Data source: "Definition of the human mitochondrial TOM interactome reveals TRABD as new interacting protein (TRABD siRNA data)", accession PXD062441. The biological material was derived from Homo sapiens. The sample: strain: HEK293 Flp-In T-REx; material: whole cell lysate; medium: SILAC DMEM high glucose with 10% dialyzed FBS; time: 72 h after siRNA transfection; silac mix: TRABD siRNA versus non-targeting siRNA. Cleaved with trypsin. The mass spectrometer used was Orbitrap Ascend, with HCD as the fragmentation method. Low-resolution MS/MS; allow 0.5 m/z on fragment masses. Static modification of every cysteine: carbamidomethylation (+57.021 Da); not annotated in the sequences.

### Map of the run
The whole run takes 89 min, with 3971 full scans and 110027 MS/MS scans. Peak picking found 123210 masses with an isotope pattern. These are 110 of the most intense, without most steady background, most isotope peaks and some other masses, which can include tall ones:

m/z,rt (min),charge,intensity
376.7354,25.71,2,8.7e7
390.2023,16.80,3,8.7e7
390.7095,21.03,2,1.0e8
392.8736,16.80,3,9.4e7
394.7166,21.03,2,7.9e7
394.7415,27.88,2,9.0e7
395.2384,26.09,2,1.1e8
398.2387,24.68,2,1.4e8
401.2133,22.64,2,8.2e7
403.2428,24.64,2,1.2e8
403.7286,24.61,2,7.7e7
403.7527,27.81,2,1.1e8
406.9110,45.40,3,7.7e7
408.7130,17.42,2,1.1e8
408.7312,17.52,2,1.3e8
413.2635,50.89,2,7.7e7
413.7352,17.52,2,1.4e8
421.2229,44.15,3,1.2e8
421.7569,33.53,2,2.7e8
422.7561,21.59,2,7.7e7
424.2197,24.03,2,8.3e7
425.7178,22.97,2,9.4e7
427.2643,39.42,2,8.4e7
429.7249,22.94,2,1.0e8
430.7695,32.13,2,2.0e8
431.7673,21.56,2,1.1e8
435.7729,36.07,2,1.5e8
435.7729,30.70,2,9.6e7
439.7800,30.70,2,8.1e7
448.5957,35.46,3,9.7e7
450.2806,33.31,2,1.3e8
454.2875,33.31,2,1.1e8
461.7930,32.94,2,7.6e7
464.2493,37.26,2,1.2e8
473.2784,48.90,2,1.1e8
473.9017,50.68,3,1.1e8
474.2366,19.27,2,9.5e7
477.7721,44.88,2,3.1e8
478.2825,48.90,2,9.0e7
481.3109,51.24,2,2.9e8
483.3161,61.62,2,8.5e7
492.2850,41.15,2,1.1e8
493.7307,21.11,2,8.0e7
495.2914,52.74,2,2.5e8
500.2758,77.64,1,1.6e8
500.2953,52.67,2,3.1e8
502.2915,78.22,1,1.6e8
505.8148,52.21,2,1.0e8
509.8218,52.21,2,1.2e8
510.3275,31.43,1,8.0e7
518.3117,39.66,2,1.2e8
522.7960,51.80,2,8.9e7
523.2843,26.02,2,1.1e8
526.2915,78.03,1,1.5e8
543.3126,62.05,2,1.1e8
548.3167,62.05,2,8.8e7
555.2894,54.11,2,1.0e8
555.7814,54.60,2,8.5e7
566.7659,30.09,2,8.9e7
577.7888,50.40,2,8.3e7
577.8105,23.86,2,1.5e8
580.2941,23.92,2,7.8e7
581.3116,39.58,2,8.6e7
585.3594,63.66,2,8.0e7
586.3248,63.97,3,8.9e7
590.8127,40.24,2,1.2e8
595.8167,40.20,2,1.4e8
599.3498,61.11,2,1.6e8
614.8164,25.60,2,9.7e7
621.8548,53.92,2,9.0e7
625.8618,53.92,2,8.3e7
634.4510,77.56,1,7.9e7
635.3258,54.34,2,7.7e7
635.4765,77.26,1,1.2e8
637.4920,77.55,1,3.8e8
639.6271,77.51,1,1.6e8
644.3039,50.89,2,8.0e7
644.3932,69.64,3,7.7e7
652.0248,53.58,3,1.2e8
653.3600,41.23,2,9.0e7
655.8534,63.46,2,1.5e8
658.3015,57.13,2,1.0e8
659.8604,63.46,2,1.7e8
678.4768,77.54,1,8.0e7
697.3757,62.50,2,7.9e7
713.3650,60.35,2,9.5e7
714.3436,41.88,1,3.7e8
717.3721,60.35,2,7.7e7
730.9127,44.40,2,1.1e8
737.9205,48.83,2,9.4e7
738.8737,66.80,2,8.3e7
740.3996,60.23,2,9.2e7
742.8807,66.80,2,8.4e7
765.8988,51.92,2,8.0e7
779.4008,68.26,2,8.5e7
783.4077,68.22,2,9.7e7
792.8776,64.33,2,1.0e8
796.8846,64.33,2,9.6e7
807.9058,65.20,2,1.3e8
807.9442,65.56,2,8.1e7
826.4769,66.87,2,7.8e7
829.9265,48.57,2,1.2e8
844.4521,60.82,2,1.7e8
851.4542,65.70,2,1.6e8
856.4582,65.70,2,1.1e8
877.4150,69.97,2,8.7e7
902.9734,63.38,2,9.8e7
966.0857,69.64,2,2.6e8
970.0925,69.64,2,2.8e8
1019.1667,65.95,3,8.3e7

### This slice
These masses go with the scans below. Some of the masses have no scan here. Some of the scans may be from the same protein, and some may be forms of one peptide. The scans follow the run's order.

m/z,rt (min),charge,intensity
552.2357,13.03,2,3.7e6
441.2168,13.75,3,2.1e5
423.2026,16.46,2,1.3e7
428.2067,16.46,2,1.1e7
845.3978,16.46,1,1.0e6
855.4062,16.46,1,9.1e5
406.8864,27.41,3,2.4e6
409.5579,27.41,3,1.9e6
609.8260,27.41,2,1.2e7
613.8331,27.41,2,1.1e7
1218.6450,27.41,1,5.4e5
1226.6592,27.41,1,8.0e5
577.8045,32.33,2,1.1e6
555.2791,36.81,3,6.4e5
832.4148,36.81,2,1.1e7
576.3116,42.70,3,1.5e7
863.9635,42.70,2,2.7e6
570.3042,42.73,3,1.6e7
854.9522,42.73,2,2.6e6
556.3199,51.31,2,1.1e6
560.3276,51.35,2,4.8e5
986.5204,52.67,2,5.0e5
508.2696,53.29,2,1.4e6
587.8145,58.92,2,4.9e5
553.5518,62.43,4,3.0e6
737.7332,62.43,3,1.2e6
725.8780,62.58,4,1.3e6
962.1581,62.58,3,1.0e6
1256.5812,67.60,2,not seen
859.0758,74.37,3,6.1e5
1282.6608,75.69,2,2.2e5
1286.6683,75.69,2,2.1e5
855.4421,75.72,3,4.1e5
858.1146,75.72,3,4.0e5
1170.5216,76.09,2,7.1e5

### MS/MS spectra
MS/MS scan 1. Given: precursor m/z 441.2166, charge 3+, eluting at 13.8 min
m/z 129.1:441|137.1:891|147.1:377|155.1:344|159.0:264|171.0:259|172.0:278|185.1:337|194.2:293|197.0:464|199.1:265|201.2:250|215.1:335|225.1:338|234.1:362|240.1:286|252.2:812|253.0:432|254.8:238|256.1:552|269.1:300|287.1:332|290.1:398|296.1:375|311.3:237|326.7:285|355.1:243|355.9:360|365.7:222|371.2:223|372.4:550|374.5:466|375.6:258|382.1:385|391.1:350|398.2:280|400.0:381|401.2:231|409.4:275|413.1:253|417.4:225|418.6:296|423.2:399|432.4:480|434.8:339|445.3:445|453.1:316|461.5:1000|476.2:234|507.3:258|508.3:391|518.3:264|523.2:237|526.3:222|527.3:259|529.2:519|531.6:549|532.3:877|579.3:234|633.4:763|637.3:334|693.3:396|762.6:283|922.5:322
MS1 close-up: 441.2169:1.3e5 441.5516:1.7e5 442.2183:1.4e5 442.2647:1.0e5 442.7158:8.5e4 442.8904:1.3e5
Peptide call: NGDICETSGK(+8.01)PK(+8.01) - 99%
Protein: Survival motor neuron protein (SMN1, Q16637)
Fragment annotation: 155.1 -> y(1); 252.2 -> y(2); 445.3 -> y(4); 532.3 -> y(5); 633.4 -> y(6); 922.5 -> y(8); 518.3 -> y(9)^2; 172.0 -> b(2); 287.1 -> b(3); 137.1 -> y(1)-H2O; 234.1 -> y(2)-H2O; 371.2 -> y(3)-NH3; 269.1 -> b(3)-H2O; 382.1 -> y(7)^2 or b(4)-H2O

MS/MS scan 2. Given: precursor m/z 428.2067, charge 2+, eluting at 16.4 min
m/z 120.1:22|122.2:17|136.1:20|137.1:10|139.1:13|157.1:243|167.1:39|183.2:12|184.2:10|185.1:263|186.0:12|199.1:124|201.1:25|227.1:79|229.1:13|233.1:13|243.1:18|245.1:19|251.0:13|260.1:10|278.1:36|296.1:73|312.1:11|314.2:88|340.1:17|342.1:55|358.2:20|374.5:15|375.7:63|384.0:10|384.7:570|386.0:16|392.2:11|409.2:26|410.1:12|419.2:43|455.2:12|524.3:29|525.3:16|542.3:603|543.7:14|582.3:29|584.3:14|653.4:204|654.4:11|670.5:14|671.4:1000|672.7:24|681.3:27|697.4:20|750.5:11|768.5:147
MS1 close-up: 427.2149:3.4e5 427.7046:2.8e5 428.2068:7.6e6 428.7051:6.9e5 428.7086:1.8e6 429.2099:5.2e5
Peptide call: SPEDLER(+10.01) - 99%
Protein: Glucose-6-phosphate isomerase (GPI, P06744) (or a close relative)
Fragment annotation: 542.3 -> y(4); 671.4 -> y(5); 768.5 -> y(6); 384.7 -> y(6)^2; 409.2 -> y(3)-H2O; 167.1 -> b(2)-H2O; 296.1 -> b(3)-H2O; 157.1 -> a(2); 185.1 -> b(2) or y(1); 314.2 -> b(3) or y(2); 653.4 -> y(5)-H2O or b(6)-H2O; 419.2 -> prec-H2O^2

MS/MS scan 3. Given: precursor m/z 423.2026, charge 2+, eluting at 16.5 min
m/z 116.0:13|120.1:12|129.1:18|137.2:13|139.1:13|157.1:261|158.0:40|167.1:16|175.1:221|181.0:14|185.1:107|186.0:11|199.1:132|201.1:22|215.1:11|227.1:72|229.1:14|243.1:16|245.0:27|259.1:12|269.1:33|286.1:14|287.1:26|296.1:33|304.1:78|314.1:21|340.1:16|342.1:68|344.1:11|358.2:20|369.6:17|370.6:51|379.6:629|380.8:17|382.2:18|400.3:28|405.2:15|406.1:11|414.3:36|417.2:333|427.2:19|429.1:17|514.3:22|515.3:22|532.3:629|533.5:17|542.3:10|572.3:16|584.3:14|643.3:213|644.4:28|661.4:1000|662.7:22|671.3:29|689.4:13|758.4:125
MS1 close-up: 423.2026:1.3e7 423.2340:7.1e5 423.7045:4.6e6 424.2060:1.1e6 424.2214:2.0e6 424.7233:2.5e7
Compared with scan 2, the neutral mass is about 10.01 Da lighter. Moved by the same mass, divided by the ion's charge: scan 2's y(4) to 532.3, y(5) to 661.4, y(6) to 758.4, y(6)^2 to 379.6.
Peptide call: SPEDLER - 99%
Protein: Glucose-6-phosphate isomerase (GPI, P06744) (or a close relative)
Fragment annotation: 175.1 -> y(1); 304.1 -> y(2); 417.2 -> y(3); 532.3 -> y(4); 661.4 -> y(5); 758.4 -> y(6); 379.6 -> y(6)^2; 185.1 -> b(2); 314.1 -> b(3); 671.3 -> b(6); 287.1 -> y(2)-NH3; 400.3 -> y(3)-NH3; 515.3 -> y(4)-NH3; 370.6 -> y(6)-H2O^2; 296.1 -> b(3)-H2O; 157.1 -> a(2); 643.3 -> y(5)-H2O or a(6); 414.3 -> prec-H2O^2; 533.5 -> y(4) iso1

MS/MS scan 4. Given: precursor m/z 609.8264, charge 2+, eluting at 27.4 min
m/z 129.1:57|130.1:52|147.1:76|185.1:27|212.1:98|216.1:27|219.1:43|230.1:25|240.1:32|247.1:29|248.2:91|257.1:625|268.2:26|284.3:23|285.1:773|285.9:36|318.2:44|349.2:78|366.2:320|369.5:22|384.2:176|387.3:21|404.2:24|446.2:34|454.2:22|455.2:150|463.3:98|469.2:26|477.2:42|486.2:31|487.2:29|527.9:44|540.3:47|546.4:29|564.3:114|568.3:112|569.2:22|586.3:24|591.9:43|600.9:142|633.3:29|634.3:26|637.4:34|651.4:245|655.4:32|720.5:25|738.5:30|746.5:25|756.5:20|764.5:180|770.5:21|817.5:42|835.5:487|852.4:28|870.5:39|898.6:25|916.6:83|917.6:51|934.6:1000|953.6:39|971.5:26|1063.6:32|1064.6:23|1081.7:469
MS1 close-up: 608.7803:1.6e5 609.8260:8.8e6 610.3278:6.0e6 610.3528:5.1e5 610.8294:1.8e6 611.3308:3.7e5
Peptide call: HFVALSTNTTK - 99%
Protein: Glucose-6-phosphate isomerase (GPI, P06744)
Fragment annotation: 147.1 -> y(1); 248.2 -> y(2); 349.2 -> y(3); 463.3 -> y(4); 564.3 -> y(5); 651.4 -> y(6); 764.5 -> y(7); 835.5 -> y(8); 934.6 -> y(9); 1081.7 -> y(10); 285.1 -> b(2); 384.2 -> b(3); 455.2 -> b(4); 568.3 -> b(5); 655.4 -> b(6); 756.5 -> b(7); 870.5 -> b(8); 971.5 -> b(9); 129.1 -> y(1)-H2O; 230.1 -> y(2)-H2O; 446.2 -> y(4)-NH3; 546.4 -> y(5)-H2O; 633.3 -> y(6)-H2O; 746.5 -> y(7)-H2O; 817.5 -> y(8)-H2O; 916.6 -> y(9)-H2O; 1063.6 -> y(10)-H2O; 366.2 -> b(3)-H2O; 637.4 -> b(6)-H2O; 738.5 -> b(7)-H2O; 852.4 -> b(8)-H2O; 953.6 -> b(9)-H2O; 257.1 -> a(2); 540.3 -> a(5); 600.9 -> prec-H2O^2; 569.2 -> b(5) iso1

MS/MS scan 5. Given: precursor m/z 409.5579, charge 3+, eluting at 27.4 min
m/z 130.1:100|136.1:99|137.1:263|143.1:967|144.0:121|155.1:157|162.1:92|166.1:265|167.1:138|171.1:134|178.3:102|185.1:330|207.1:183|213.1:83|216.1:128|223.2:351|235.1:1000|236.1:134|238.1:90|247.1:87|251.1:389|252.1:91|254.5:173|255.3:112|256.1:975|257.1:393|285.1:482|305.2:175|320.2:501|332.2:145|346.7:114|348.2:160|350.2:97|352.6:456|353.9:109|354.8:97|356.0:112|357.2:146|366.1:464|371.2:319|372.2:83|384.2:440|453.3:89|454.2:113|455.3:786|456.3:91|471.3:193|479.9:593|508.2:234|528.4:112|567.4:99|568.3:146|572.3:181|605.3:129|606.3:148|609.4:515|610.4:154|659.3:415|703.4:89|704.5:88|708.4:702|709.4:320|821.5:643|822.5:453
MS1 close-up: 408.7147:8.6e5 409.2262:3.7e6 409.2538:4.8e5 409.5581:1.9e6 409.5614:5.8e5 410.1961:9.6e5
Relative to scan 4, the neutral mass is about 8.01 Da heavier. Shared peaks include that scan's b(2), b(3), b(4) and b(5). Shifted by that mass: scan 4's y(1) to 155.1, y(2) to 256.1, y(3) to 357.2, y(4) to 471.3, y(5) to 572.3.
Peptide call: HFVALSTNTTK(+8.01) - 99%
Protein: Glucose-6-phosphate isomerase (GPI, P06744)
Fragment annotation: 155.1 -> y(1); 256.1 -> y(2); 357.2 -> y(3); 471.3 -> y(4); 572.3 -> y(5); 659.3 -> y(6); 285.1 -> b(2); 143.1 -> b(2)^2; 384.2 -> b(3); 455.3 -> b(4); 568.3 -> b(5); 137.1 -> y(1)-H2O; 453.3 -> y(4)-H2O; 454.2 -> y(4)-NH3; 366.1 -> b(3)-H2O; 456.3 -> b(4) iso1

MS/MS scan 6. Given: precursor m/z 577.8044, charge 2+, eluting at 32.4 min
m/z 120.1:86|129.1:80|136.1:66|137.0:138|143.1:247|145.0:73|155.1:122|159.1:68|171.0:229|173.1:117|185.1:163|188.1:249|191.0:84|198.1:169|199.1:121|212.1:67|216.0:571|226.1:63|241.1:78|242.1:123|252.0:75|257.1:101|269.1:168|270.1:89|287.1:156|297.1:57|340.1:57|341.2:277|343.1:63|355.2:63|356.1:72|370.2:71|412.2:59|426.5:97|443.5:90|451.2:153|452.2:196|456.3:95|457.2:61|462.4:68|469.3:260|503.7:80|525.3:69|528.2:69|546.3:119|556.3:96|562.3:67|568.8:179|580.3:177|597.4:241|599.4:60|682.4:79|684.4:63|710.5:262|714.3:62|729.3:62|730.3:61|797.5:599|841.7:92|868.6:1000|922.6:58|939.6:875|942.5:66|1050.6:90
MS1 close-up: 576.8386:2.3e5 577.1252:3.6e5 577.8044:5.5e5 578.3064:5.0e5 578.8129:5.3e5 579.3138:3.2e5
Peptide call: NTAASLQQWK(+8.01) - 99%
Protein: Survival motor neuron protein (SMN1, Q16637)
Fragment annotation: 155.1 -> y(1); 469.3 -> y(3); 597.4 -> y(4); 710.5 -> y(5); 797.5 -> y(6); 868.6 -> y(7); 939.6 -> y(8); 216.0 -> b(2); 287.1 -> b(3); 451.2 -> y(3)-H2O; 452.2 -> y(3)-NH3; 580.3 -> y(4)-NH3; 922.6 -> y(8)-NH3; 198.1 -> b(2)-H2O; 269.1 -> b(3)-H2O; 340.1 -> b(4)-H2O; 188.1 -> a(2); 341.2 -> y(2) or b(4)-NH3; 568.8 -> prec-H2O^2; 159.1 -> W immonium

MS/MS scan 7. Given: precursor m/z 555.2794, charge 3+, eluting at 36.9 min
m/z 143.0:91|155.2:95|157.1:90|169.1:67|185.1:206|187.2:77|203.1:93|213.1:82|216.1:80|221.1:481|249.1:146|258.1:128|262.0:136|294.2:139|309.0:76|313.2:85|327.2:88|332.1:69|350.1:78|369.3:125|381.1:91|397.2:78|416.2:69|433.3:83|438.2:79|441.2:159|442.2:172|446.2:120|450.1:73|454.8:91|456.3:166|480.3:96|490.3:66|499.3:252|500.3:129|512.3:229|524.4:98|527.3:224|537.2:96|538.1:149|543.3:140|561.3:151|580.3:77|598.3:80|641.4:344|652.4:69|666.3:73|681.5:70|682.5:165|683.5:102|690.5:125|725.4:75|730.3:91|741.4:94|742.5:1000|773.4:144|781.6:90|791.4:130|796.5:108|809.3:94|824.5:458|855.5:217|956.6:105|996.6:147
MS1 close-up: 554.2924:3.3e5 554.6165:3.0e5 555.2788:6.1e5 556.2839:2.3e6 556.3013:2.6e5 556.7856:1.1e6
Peptide call: TFTTQETITNAETAK(+8.01) - 99%
Protein: Glucose-6-phosphate isomerase (GPI, P06744)
Fragment annotation: 155.2 -> y(1); 327.2 -> y(3); 456.3 -> y(4); 527.3 -> y(5); 641.4 -> y(6); 742.5 -> y(7); 855.5 -> y(8); 956.6 -> y(9); 543.3 -> y(10)^2; 249.1 -> b(2); 809.3 -> b(7); 512.3 -> b(9)^2; 438.2 -> y(4)-H2O; 725.4 -> y(7)-NH3; 332.1 -> b(3)-H2O; 561.3 -> b(5)-H2O; 791.4 -> b(7)-H2O; 221.1 -> a(2)

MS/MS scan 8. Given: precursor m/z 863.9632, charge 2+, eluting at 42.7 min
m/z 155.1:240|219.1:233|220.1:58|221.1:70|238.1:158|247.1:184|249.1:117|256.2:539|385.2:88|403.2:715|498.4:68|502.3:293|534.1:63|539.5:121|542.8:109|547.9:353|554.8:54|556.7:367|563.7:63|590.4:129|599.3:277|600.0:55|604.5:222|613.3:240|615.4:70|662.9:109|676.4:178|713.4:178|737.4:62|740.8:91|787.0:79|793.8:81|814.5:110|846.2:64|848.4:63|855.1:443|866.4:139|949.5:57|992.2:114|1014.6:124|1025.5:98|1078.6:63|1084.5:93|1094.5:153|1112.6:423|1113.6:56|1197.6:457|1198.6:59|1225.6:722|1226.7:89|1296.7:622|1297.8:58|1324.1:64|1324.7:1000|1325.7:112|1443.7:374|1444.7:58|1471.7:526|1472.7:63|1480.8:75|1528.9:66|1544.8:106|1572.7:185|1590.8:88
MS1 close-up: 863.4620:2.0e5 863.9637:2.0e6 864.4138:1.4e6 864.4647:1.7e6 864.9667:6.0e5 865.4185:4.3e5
Peptide call: VFEGNR(+10.01)PTNSIVFTK(+8.01) - 99%
Protein: Glucose-6-phosphate isomerase (GPI, P06744)
Fragment annotation: 155.1 -> y(1); 256.2 -> y(2); 403.2 -> y(3); 502.3 -> y(4); 615.4 -> y(5); 1014.6 -> y(9); 676.4 -> y(12)^2; 1480.8 -> y(13); 740.8 -> y(13)^2; 814.5 -> y(14)^2; 247.1 -> b(2); 713.4 -> b(6); 1025.5 -> b(9); 1112.6 -> b(10); 556.7 -> b(10)^2; 1225.6 -> b(11); 613.3 -> b(11)^2; 1324.7 -> b(12); 662.9 -> b(12)^2; 1471.7 -> b(13); 1572.7 -> b(14); 787.0 -> b(14)^2; 238.1 -> y(2)-H2O; 385.2 -> y(3)-H2O; 1094.5 -> b(10)-H2O; 219.1 -> a(2); 1084.5 -> a(10); 1197.6 -> a(11); 1296.7 -> a(12); 1443.7 -> a(13); 1544.8 -> a(14); 855.1 -> prec-H2O^2; 1113.6 -> b(10) iso1; 1226.7 -> b(11) iso1; 1325.7 -> b(12) iso1; 1472.7 -> b(13) iso1

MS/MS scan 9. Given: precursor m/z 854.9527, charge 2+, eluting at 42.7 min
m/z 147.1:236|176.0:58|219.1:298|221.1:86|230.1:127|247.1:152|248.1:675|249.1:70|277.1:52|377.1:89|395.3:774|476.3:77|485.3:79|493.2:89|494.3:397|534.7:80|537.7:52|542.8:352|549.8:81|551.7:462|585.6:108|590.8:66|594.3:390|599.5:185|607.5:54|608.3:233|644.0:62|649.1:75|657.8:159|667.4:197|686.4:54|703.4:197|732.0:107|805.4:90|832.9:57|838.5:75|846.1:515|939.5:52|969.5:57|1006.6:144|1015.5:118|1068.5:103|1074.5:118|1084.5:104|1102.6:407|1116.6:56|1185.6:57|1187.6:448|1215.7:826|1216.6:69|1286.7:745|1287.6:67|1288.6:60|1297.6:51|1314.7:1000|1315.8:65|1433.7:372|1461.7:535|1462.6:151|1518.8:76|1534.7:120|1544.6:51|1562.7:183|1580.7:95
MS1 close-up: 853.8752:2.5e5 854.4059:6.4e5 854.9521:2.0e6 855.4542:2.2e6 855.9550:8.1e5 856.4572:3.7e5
Relative to scan 8, the neutral mass is about 18.02 Da lighter. Shared peaks include that scan's b(2). Shifted by that mass, divided by the ion's charge: scan 8's y(12)^2 to 667.4, y(13)^2 to 732.0, y(14)^2 to 805.4.
Peptide call: VFEGNRPTNSIVFTK - 99%
Protein: Glucose-6-phosphate isomerase (GPI, P06744)
Fragment annotation: 147.1 -> y(1); 248.1 -> y(2); 395.3 -> y(3); 494.3 -> y(4); 607.5 -> y(5); 1006.6 -> y(9); 667.4 -> y(12)^2; 732.0 -> y(13)^2; 805.4 -> y(14)^2; 247.1 -> b(2); 703.4 -> b(6); 1015.5 -> b(9); 1102.6 -> b(10); 551.7 -> b(10)^2; 1215.7 -> b(11); 608.3 -> b(11)^2; 1314.7 -> b(12); 657.8 -> b(12)^2; 1461.7 -> b(13); 1562.7 -> b(14); 377.1 -> y(3)-H2O; 476.3 -> y(4)-H2O; 686.4 -> b(6)-NH3; 1084.5 -> b(10)-H2O; 599.5 -> b(11)-H2O^2; 1297.6 -> b(12)-NH3; 1544.6 -> b(14)-H2O; 219.1 -> a(2); 1074.5 -> a(10); 230.1 -> y(2)-H2O or b(2)-NH3; 846.1 -> prec-H2O^2; 1216.6 -> b(11) iso1; 1462.6 -> b(13) iso1

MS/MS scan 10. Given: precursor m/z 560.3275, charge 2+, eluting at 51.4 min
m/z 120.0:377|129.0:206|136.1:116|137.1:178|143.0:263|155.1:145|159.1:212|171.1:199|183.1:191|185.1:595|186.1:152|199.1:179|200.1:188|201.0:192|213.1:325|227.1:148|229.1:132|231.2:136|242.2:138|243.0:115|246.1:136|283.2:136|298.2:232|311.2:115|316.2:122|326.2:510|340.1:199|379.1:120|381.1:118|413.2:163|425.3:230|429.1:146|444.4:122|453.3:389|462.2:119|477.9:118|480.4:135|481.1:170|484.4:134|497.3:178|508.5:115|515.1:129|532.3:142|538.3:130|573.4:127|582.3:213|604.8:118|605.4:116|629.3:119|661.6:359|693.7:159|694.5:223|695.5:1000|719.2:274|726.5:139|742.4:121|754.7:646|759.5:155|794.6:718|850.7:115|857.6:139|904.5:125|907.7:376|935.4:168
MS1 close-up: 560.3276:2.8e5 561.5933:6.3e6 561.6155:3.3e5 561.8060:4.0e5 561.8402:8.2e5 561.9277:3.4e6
Peptide call: DPLVIELGQK(+8.01) - 99%
Protein: Peptidyl-prolyl cis-trans isomerase FKBP11 (FKBP11, Q9NYL4)
Fragment annotation: 155.1 -> y(1); 283.2 -> y(2); 340.1 -> y(3); 453.3 -> y(4); 582.3 -> y(5); 695.5 -> y(6); 794.6 -> y(7); 907.7 -> y(8); 213.1 -> b(2); 326.2 -> b(3); 425.3 -> b(4); 538.3 -> b(5); 137.1 -> y(1)-H2O; 185.1 -> a(2); 298.2 -> a(3)

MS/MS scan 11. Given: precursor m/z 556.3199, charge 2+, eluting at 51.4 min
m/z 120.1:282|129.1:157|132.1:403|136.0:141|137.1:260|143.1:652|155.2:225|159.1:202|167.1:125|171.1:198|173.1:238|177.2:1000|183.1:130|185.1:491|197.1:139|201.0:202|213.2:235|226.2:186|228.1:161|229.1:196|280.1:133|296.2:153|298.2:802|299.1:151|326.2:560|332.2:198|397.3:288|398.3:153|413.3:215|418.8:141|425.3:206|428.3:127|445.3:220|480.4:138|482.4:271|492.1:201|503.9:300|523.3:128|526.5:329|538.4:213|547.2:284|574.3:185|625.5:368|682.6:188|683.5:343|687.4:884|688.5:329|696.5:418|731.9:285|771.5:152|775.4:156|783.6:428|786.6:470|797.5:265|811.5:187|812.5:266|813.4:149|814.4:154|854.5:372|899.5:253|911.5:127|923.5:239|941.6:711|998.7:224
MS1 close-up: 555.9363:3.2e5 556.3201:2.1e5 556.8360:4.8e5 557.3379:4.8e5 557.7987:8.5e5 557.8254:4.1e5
Relative to scan 10, the neutral mass is about 8.02 Da lighter. Shared peaks include that scan's b(2), b(3), b(4) and b(5). Moved by the same mass: that scan's y(3) to 332.2, y(4) to 445.3, y(5) to 574.3, y(6) to 687.4, y(7) to 786.6.
Peptide call: DPLVIELGQK - 99%
Protein: Peptidyl-prolyl cis-trans isomerase FKBP11 (FKBP11, Q9NYL4)
Fragment annotation: 332.2 -> y(3); 445.3 -> y(4); 574.3 -> y(5); 687.4 -> y(6); 786.6 -> y(7); 899.5 -> y(8); 213.2 -> b(2); 326.2 -> b(3); 425.3 -> b(4); 538.4 -> b(5); 129.1 -> y(1)-H2O; 428.3 -> y(4)-NH3; 185.1 -> a(2); 298.2 -> a(3); 397.3 -> a(4); 688.5 -> y(6) iso1

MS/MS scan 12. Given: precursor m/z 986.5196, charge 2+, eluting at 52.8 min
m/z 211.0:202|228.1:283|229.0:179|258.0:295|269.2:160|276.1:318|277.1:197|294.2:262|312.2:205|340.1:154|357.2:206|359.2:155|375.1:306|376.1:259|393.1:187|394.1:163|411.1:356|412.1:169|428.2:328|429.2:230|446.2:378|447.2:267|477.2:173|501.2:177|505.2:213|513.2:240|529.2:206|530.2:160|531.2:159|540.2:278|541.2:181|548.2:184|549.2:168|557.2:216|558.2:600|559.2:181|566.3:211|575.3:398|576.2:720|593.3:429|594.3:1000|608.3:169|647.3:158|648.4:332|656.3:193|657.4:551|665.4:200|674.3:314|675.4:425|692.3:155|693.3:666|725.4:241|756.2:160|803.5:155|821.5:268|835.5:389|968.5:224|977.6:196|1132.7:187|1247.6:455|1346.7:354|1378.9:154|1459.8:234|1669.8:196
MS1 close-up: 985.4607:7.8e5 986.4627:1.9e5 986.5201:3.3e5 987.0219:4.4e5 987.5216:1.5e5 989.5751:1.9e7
Peptide call: SNTPILVDGK(+8.01)DVMPEVNK(+8.01) - 70%; anything else - 30%
Protein: Glucose-6-phosphate isomerase (GPI, P06744), if the peptide is right
Fragment annotation: 269.2 -> y(2); 594.3 -> y(5); 1132.7 -> y(10); 1247.6 -> y(11); 1346.7 -> y(12); 674.3 -> y(12)^2; 1459.8 -> y(13); 1669.8 -> y(15); 835.5 -> y(15)^2; 513.2 -> b(5); 1378.9 -> b(13); 608.3 -> b(6)-H2O; 725.4 -> y(6) or b(7); 977.6 -> prec-H2O^2

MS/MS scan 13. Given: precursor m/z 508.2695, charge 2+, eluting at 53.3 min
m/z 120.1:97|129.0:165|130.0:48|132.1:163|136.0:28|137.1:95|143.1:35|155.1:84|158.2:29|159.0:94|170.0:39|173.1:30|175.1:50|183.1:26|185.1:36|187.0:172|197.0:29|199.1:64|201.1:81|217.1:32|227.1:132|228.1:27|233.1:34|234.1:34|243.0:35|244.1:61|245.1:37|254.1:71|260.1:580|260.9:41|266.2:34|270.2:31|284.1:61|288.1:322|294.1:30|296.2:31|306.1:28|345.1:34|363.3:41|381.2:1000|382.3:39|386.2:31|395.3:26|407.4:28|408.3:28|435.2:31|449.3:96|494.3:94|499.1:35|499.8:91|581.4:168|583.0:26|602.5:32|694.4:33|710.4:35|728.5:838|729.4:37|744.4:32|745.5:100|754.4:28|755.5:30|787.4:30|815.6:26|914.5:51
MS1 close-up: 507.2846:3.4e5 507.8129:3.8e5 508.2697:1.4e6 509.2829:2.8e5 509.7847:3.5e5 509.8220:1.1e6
Peptide call: TWFSIPEK(+8.01) - 99%
Protein: Dihydrofolate reductase (DHFR, P00374) (or a close relative)
Fragment annotation: 155.1 -> y(1); 284.1 -> y(2); 381.2 -> y(3); 494.3 -> y(4); 581.4 -> y(5); 728.5 -> y(6); 914.5 -> y(7); 288.1 -> b(2); 435.2 -> b(3); 137.1 -> y(1)-H2O; 266.2 -> y(2)-H2O; 363.3 -> y(3)-H2O; 710.4 -> y(6)-H2O; 270.2 -> b(2)-H2O; 260.1 -> a(2); 120.1 -> F immonium; 159.0 -> W immonium; 382.3 -> y(3) iso1; 729.4 -> y(6) iso1

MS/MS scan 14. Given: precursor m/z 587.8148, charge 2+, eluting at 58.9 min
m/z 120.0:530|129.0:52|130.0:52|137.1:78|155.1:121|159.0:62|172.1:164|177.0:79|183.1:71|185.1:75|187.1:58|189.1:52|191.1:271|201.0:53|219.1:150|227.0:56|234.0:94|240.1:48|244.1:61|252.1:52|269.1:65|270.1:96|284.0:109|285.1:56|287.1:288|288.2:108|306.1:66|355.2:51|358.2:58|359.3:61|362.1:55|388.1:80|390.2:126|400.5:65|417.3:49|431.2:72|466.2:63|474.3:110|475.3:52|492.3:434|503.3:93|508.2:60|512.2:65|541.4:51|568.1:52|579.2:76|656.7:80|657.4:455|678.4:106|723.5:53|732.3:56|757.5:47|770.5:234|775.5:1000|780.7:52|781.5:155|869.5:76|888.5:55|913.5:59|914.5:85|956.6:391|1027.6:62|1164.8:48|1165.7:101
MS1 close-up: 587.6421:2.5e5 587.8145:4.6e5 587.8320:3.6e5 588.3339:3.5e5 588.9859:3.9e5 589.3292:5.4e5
Peptide call: NGDLPWPPLR(+10.01) - 99%
Protein: Dihydrofolate reductase (DHFR, P00374)
Fragment annotation: 185.1 -> y(1); 492.3 -> y(4); 678.4 -> y(5); 775.5 -> y(6); 888.5 -> y(7); 172.1 -> b(2); 287.1 -> b(3); 474.3 -> y(4)-H2O; 155.1 -> b(2)-NH3; 269.1 -> b(3)-H2O; 270.1 -> b(3)-NH3; 159.0 -> W immonium

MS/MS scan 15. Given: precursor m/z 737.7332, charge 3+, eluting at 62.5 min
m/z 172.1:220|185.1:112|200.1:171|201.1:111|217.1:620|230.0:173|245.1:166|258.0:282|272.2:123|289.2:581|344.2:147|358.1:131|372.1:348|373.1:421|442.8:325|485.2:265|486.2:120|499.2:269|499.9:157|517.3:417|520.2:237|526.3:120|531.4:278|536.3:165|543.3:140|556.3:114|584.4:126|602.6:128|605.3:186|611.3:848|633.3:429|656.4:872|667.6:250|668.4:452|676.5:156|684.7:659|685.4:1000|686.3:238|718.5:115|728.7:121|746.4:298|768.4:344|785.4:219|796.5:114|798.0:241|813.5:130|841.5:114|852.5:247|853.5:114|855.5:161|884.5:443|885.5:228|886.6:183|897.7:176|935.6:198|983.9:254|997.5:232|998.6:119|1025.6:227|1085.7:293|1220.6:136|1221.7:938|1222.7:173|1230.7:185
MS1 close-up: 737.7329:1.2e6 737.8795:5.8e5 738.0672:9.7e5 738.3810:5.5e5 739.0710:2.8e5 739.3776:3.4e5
Peptide call: MIPCDFLIPVQTQHPIR(+10.01)K(+8.01) - 99%
Protein: Glucose-6-phosphate isomerase (GPI, P06744)
Fragment annotation: 531.4 -> y(4); 668.4 -> y(5); 796.5 -> y(6); 897.7 -> y(7); 1025.6 -> y(8); 1221.7 -> y(10); 611.3 -> y(10)^2; 798.0 -> y(13)^2; 855.5 -> y(14)^2; 935.6 -> y(15)^2; 656.4 -> y(16)^3; 245.1 -> b(2); 746.4 -> b(6)-H2O; 217.1 -> a(2); 1222.7 -> y(10) iso1

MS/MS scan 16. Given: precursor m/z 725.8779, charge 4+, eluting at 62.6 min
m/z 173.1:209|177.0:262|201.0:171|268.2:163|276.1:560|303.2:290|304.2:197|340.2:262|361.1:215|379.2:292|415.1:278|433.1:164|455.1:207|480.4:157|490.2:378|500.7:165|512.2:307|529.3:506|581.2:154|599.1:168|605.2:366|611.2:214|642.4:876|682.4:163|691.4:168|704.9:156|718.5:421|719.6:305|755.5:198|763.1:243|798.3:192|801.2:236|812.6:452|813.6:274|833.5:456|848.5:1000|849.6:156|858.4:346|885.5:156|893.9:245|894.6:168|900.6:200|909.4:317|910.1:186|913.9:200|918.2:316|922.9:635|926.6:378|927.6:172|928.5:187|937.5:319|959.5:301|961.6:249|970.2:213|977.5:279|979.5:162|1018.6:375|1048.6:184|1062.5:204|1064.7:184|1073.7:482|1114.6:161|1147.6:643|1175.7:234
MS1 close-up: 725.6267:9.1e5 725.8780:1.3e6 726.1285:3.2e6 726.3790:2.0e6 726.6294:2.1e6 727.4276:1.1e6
Peptide call: K(+8.01)IEPELDGSAQVTSHDASTNGLINFIK(+8.01) - 99%
Protein: Glucose-6-phosphate isomerase (GPI, P06744)
Fragment annotation: 268.2 -> y(2); 529.3 -> y(4); 642.4 -> y(5); 755.5 -> y(6); 812.6 -> y(7); 926.6 -> y(8); 1114.6 -> y(10); 763.1 -> y(14)^2; 379.2 -> b(3); 605.2 -> b(5); 303.2 -> b(5)^2; 718.5 -> b(6); 833.5 -> b(7); 977.5 -> b(9); 1048.6 -> b(10); 801.2 -> b(15)^2; 858.4 -> b(16)^2; 893.9 -> b(17)^2; 937.5 -> b(18)^2; 1073.7 -> b(21)^2; 959.5 -> b(9)-H2O; 928.5 -> b(18)-H2O^2; 1064.7 -> b(21)-H2O^2; 927.6 -> y(8) iso1

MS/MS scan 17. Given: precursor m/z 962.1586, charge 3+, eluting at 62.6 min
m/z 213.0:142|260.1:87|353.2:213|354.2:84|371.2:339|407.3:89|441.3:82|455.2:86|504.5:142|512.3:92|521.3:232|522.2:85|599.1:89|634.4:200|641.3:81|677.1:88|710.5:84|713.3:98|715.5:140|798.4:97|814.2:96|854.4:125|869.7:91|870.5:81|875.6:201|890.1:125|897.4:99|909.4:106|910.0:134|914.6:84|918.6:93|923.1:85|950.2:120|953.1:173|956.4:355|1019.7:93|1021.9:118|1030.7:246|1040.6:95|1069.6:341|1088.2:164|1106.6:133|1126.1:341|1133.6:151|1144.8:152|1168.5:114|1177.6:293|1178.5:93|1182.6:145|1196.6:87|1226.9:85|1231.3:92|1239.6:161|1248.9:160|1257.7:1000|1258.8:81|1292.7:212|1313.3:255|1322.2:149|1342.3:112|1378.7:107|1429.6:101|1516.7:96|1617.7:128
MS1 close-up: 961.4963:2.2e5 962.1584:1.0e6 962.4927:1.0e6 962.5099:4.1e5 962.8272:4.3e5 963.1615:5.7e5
Peptide call: KIEPELDGSAQVTSHDASTNGLINFIK - 99%
Protein: Glucose-6-phosphate isomerase (GPI, P06744)
Fragment annotation: 260.1 -> y(2); 407.3 -> y(3); 521.3 -> y(4); 634.4 -> y(5); 918.6 -> y(8); 1019.7 -> y(9); 1106.6 -> y(10); 1177.6 -> y(11); 1292.7 -> y(12); 1429.6 -> y(13); 715.5 -> y(13)^2; 1516.7 -> y(14); 1617.7 -> y(15); 923.1 -> y(17)^2; 1030.7 -> y(20)^2; 1088.2 -> y(21)^2; 1144.8 -> y(22)^2; 1257.7 -> y(24)^2; 1322.2 -> y(25)^2; 1378.7 -> y(26)^2; 371.2 -> b(3); 710.5 -> b(6); 1040.6 -> b(10); 1168.5 -> b(11); 890.1 -> b(17)^2; 1069.6 -> b(21)^2; 1126.1 -> b(22)^2; 1182.6 -> b(23)^2; 1239.6 -> b(24)^2; 353.2 -> b(3)-H2O; 854.4 -> b(16)^2 or a(8); 1313.3 -> b(25)^2 or y(25)-H2O^2; 956.4 -> prec-H2O^3; 522.2 -> y(4) iso1; 1178.5 -> y(11) iso1

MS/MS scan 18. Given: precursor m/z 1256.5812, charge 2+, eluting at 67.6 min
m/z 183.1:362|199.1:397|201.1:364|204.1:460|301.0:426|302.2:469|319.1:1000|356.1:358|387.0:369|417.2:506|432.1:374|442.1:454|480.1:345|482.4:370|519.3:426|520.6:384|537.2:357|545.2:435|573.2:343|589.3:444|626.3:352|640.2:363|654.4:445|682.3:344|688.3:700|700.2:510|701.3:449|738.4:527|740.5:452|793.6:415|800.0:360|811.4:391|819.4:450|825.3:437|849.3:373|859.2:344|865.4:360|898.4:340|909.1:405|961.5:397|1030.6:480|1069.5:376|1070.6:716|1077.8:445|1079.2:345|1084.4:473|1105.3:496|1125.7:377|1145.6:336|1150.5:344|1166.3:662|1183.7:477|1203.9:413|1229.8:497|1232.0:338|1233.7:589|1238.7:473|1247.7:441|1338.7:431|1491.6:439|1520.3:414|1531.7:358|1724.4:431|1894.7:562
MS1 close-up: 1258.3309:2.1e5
Peptide call: CSAIWSEDGCIYPATIASIDFK(+8.01) - 90%
Protein: Survival motor neuron protein (SMN1, Q16637)
Fragment annotation: 302.2 -> y(2); 417.2 -> y(3); 688.3 -> y(6); 1070.6 -> y(10); 1233.7 -> y(11); 319.1 -> b(3); 432.1 -> b(4); 1166.3 -> b(10); 301.0 -> b(3)-H2O; 1247.7 -> prec-H2O^2

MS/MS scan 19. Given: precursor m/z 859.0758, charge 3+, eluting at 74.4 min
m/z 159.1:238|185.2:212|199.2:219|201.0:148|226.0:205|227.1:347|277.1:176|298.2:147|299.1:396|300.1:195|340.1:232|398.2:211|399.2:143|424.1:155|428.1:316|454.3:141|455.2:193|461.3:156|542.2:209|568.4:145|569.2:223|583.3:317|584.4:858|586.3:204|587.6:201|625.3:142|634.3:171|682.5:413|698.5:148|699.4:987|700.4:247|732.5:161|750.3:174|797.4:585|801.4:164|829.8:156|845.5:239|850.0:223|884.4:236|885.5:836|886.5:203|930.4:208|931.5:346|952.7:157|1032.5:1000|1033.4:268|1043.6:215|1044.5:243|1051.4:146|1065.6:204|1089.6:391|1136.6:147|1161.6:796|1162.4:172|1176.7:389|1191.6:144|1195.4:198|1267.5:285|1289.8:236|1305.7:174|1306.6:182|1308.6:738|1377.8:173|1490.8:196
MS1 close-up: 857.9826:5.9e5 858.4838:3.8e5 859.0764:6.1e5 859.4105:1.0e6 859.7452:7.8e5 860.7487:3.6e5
Peptide call: VK(+8.01)EFGIDPQNMFEFWDWVGGR(+10.01) - 99%
Protein: Glucose-6-phosphate isomerase (GPI, P06744)
Fragment annotation: 185.2 -> y(1); 299.1 -> y(3); 398.2 -> y(4); 584.4 -> y(5); 699.4 -> y(6); 885.5 -> y(7); 1032.5 -> y(8); 1161.6 -> y(9); 1308.6 -> y(10); 682.5 -> b(6); 797.4 -> b(7); 1136.6 -> b(10); 1267.5 -> b(11); 634.3 -> b(11)^2; 1089.6 -> b(17)^2; 930.4 -> b(15)-NH3^2 or b(15)-H2O^2; 159.1 -> W immonium; 700.4 -> y(6) iso1; 886.5 -> y(7) iso1; 1033.4 -> y(8) iso1; 1162.4 -> y(9) iso1

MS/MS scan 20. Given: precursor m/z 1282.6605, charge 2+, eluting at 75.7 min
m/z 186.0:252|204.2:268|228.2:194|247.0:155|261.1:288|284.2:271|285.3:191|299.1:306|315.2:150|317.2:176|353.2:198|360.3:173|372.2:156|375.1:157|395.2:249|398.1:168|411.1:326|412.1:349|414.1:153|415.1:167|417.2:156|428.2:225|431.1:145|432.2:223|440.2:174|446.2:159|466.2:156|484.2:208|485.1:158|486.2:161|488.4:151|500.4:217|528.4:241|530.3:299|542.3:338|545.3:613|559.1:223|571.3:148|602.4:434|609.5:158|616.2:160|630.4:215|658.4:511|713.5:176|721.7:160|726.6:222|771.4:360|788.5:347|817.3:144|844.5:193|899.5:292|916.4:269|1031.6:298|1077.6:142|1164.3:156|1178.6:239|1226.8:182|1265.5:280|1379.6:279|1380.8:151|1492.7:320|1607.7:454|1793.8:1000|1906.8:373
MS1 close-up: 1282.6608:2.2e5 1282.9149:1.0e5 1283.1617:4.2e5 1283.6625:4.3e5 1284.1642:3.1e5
Peptide call: IFVQGIIWDINSFDQWGVELGK - 99%
Protein: Glucose-6-phosphate isomerase (GPI, P06744)
Fragment annotation: 204.2 -> y(2); 317.2 -> y(3); 446.2 -> y(4); 602.4 -> y(6); 788.5 -> y(7); 916.4 -> y(8); 1031.6 -> y(9); 1178.6 -> y(10); 1265.5 -> y(11); 1379.6 -> y(12); 1492.7 -> y(13); 1607.7 -> y(14); 1793.8 -> y(15); 1906.8 -> y(16); 261.1 -> b(2); 360.3 -> b(3); 488.4 -> b(4); 658.4 -> b(6); 771.4 -> b(7); 186.0 -> y(2)-H2O; 299.1 -> y(3)-H2O; 428.2 -> y(4)-H2O; 899.5 -> y(8)-NH3; 630.4 -> a(6); 528.4 -> b(5)-NH3 or y(5)-NH3; 545.3 -> y(5) or b(5); 1380.8 -> y(12) iso1

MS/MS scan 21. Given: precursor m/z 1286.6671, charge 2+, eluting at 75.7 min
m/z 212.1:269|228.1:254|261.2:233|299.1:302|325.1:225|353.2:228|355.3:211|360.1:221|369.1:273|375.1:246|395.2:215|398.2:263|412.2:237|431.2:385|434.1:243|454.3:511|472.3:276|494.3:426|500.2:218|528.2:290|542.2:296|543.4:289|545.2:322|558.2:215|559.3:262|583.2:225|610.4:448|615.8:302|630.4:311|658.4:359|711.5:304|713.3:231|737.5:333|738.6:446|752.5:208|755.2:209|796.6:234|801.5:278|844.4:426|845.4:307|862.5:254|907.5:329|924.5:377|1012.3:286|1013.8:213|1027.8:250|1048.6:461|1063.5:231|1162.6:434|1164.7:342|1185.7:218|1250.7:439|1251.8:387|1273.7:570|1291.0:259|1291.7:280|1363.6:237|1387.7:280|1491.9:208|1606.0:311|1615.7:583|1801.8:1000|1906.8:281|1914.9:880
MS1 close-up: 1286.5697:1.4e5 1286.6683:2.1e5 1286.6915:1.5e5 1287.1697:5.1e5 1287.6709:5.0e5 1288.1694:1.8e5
Relative to scan 20, the neutral mass is about 8.01 Da heavier. The peaks in common include that scan's b(2), b(3) and b(6). Moved by the same mass: that scan's y(2) to 212.1, y(3) to 325.1, y(4) to 454.3, y(6) to 610.4, y(7) to 796.6.
Peptide call: IFVQGIIWDINSFDQWGVELGK(+8.01) - 99%
Protein: Glucose-6-phosphate isomerase (GPI, P06744)
Fragment annotation: 212.1 -> y(2); 325.1 -> y(3); 454.3 -> y(4); 610.4 -> y(6); 796.6 -> y(7); 924.5 -> y(8); 1273.7 -> y(11); 1387.7 -> y(12); 1615.7 -> y(14); 1801.8 -> y(15); 1914.9 -> y(16); 261.2 -> b(2); 360.1 -> b(3); 545.2 -> b(5); 658.4 -> b(6); 1185.7 -> b(10); 528.2 -> b(5)-NH3; 630.4 -> a(6)

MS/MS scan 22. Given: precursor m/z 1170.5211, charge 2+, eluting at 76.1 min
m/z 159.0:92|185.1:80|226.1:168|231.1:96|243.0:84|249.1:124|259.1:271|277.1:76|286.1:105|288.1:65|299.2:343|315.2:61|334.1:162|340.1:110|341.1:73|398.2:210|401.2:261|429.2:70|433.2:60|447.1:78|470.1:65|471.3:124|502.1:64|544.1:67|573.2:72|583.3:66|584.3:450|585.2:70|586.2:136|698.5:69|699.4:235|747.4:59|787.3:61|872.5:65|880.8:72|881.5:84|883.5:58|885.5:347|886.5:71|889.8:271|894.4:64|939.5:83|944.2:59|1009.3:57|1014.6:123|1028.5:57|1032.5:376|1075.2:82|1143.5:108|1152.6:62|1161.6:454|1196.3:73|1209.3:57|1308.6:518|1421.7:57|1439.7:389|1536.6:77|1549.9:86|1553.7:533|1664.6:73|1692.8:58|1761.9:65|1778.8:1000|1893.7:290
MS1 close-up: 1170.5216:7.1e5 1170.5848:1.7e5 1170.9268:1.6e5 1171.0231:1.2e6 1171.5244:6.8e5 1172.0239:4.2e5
Relative to scan 19, this peptide measures about 235.18 Da lighter. The peaks in common include scan 19's y(1), y(3), y(4), y(5), y(6), y(7) and y(10). Shifted by that mass: that scan's b(6) to 447.1 (b(4) here).
Peptide call: EFGIDPQNMFEFWDWVGGR(+10.01) - 99%
Protein: Glucose-6-phosphate isomerase (GPI, P06744)
Fragment annotation: 185.1 -> y(1); 299.2 -> y(3); 398.2 -> y(4); 584.3 -> y(5); 699.4 -> y(6); 885.5 -> y(7); 1308.6 -> y(10); 1439.7 -> y(11); 1553.7 -> y(12); 1778.8 -> y(14); 889.8 -> y(14)^2; 1893.7 -> y(15); 277.1 -> b(2); 334.1 -> b(3); 447.1 -> b(4); 787.3 -> b(7); 1143.5 -> y(9)-H2O; 1421.7 -> y(11)-H2O; 1536.6 -> y(12)-NH3; 1761.9 -> y(14)-NH3; 259.1 -> b(2)-H2O; 429.2 -> b(4)-H2O; 544.1 -> b(5)-H2O; 883.5 -> b(8)-H2O; 249.1 -> a(2); 1014.6 -> y(8)-H2O or b(9)-H2O; 1032.5 -> y(8) or b(9); 159.0 -> W immonium; 585.2 -> y(5) iso1; 886.5 -> y(7) iso1

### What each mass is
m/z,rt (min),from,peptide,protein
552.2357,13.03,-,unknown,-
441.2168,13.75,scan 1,NGDICETSGK(+8.01)PK(+8.01),SMN1
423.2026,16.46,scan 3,SPEDLER,GPI (or a close relative)
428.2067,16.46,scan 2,SPEDLER(+10.01),GPI (or a close relative)
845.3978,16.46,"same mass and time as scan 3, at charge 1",SPEDLER,GPI (or a close relative)
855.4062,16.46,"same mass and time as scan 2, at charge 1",SPEDLER(+10.01),GPI (or a close relative)
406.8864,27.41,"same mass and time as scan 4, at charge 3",HFVALSTNTTK,GPI
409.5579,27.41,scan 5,HFVALSTNTTK(+8.01),GPI
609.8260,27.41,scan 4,HFVALSTNTTK,GPI
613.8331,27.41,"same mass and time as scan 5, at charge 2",HFVALSTNTTK(+8.01),GPI
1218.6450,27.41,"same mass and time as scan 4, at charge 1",HFVALSTNTTK,GPI
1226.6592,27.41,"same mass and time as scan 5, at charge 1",HFVALSTNTTK(+8.01),GPI
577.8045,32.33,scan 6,NTAASLQQWK(+8.01),SMN1
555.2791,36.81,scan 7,TFTTQETITNAETAK(+8.01),GPI
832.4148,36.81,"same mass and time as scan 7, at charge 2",TFTTQETITNAETAK(+8.01),GPI
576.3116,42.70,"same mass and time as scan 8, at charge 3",VFEGNR(+10.01)PTNSIVFTK(+8.01),GPI
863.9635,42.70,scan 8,VFEGNR(+10.01)PTNSIVFTK(+8.01),GPI
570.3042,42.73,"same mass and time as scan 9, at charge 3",VFEGNRPTNSIVFTK,GPI
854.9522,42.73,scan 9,VFEGNRPTNSIVFTK,GPI
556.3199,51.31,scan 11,DPLVIELGQK,FKBP11
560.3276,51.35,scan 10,DPLVIELGQK(+8.01),FKBP11
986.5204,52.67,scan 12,SNTPILVDGK(+8.01)DVMPEVNK(+8.01) (uncertain),"GPI, if the peptide is right"
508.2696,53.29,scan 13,TWFSIPEK(+8.01),DHFR (or a close relative)
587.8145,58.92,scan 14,NGDLPWPPLR(+10.01),DHFR
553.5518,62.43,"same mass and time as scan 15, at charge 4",MIPCDFLIPVQTQHPIR(+10.01)K(+8.01),GPI
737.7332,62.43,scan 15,MIPCDFLIPVQTQHPIR(+10.01)K(+8.01),GPI
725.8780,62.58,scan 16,K(+8.01)IEPELDGSAQVTSHDASTNGLINFIK(+8.01),GPI
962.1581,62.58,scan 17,KIEPELDGSAQVTSHDASTNGLINFIK,GPI
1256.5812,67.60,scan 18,CSAIWSEDGCIYPATIASIDFK(+8.01),SMN1
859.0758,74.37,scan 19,VK(+8.01)EFGIDPQNMFEFWDWVGGR(+10.01),GPI
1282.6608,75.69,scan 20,IFVQGIIWDINSFDQWGVELGK,GPI
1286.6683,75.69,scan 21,IFVQGIIWDINSFDQWGVELGK(+8.01),GPI
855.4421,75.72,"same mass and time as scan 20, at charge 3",IFVQGIIWDINSFDQWGVELGK,GPI
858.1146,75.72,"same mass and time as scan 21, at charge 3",IFVQGIIWDINSFDQWGVELGK(+8.01),GPI
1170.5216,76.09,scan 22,EFGIDPQNMFEFWDWVGGR(+10.01),GPI

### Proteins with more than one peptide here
- Scans 1, 6 and 18: 3 peptides of Survival motor neuron protein (SMN1, Q16637). These scans cover residues 56-67, 84-93 and 98-119 of its 294 residues.
- Scans 2, 3, 4, 5, 7, 8, 9, 15, 16, 17, 19, 20, 21 and 22: 9 peptides of Glucose-6-phosphate isomerase (GPI, P06744). These scans cover residues 212-226, 242-273, 401-418, 455-461, 467-481, 498-519 and 524-550 of its 558 residues. 1 of the peptides could also come from a close relative. Scan 12 may belong here too.
- Scans 13 and 14: 2 peptides of Dihydrofolate reductase (DHFR, P00374). These scans cover residues 20-29 and 57-64 of its 187 residues. 1 of the peptides could also come from a close relative.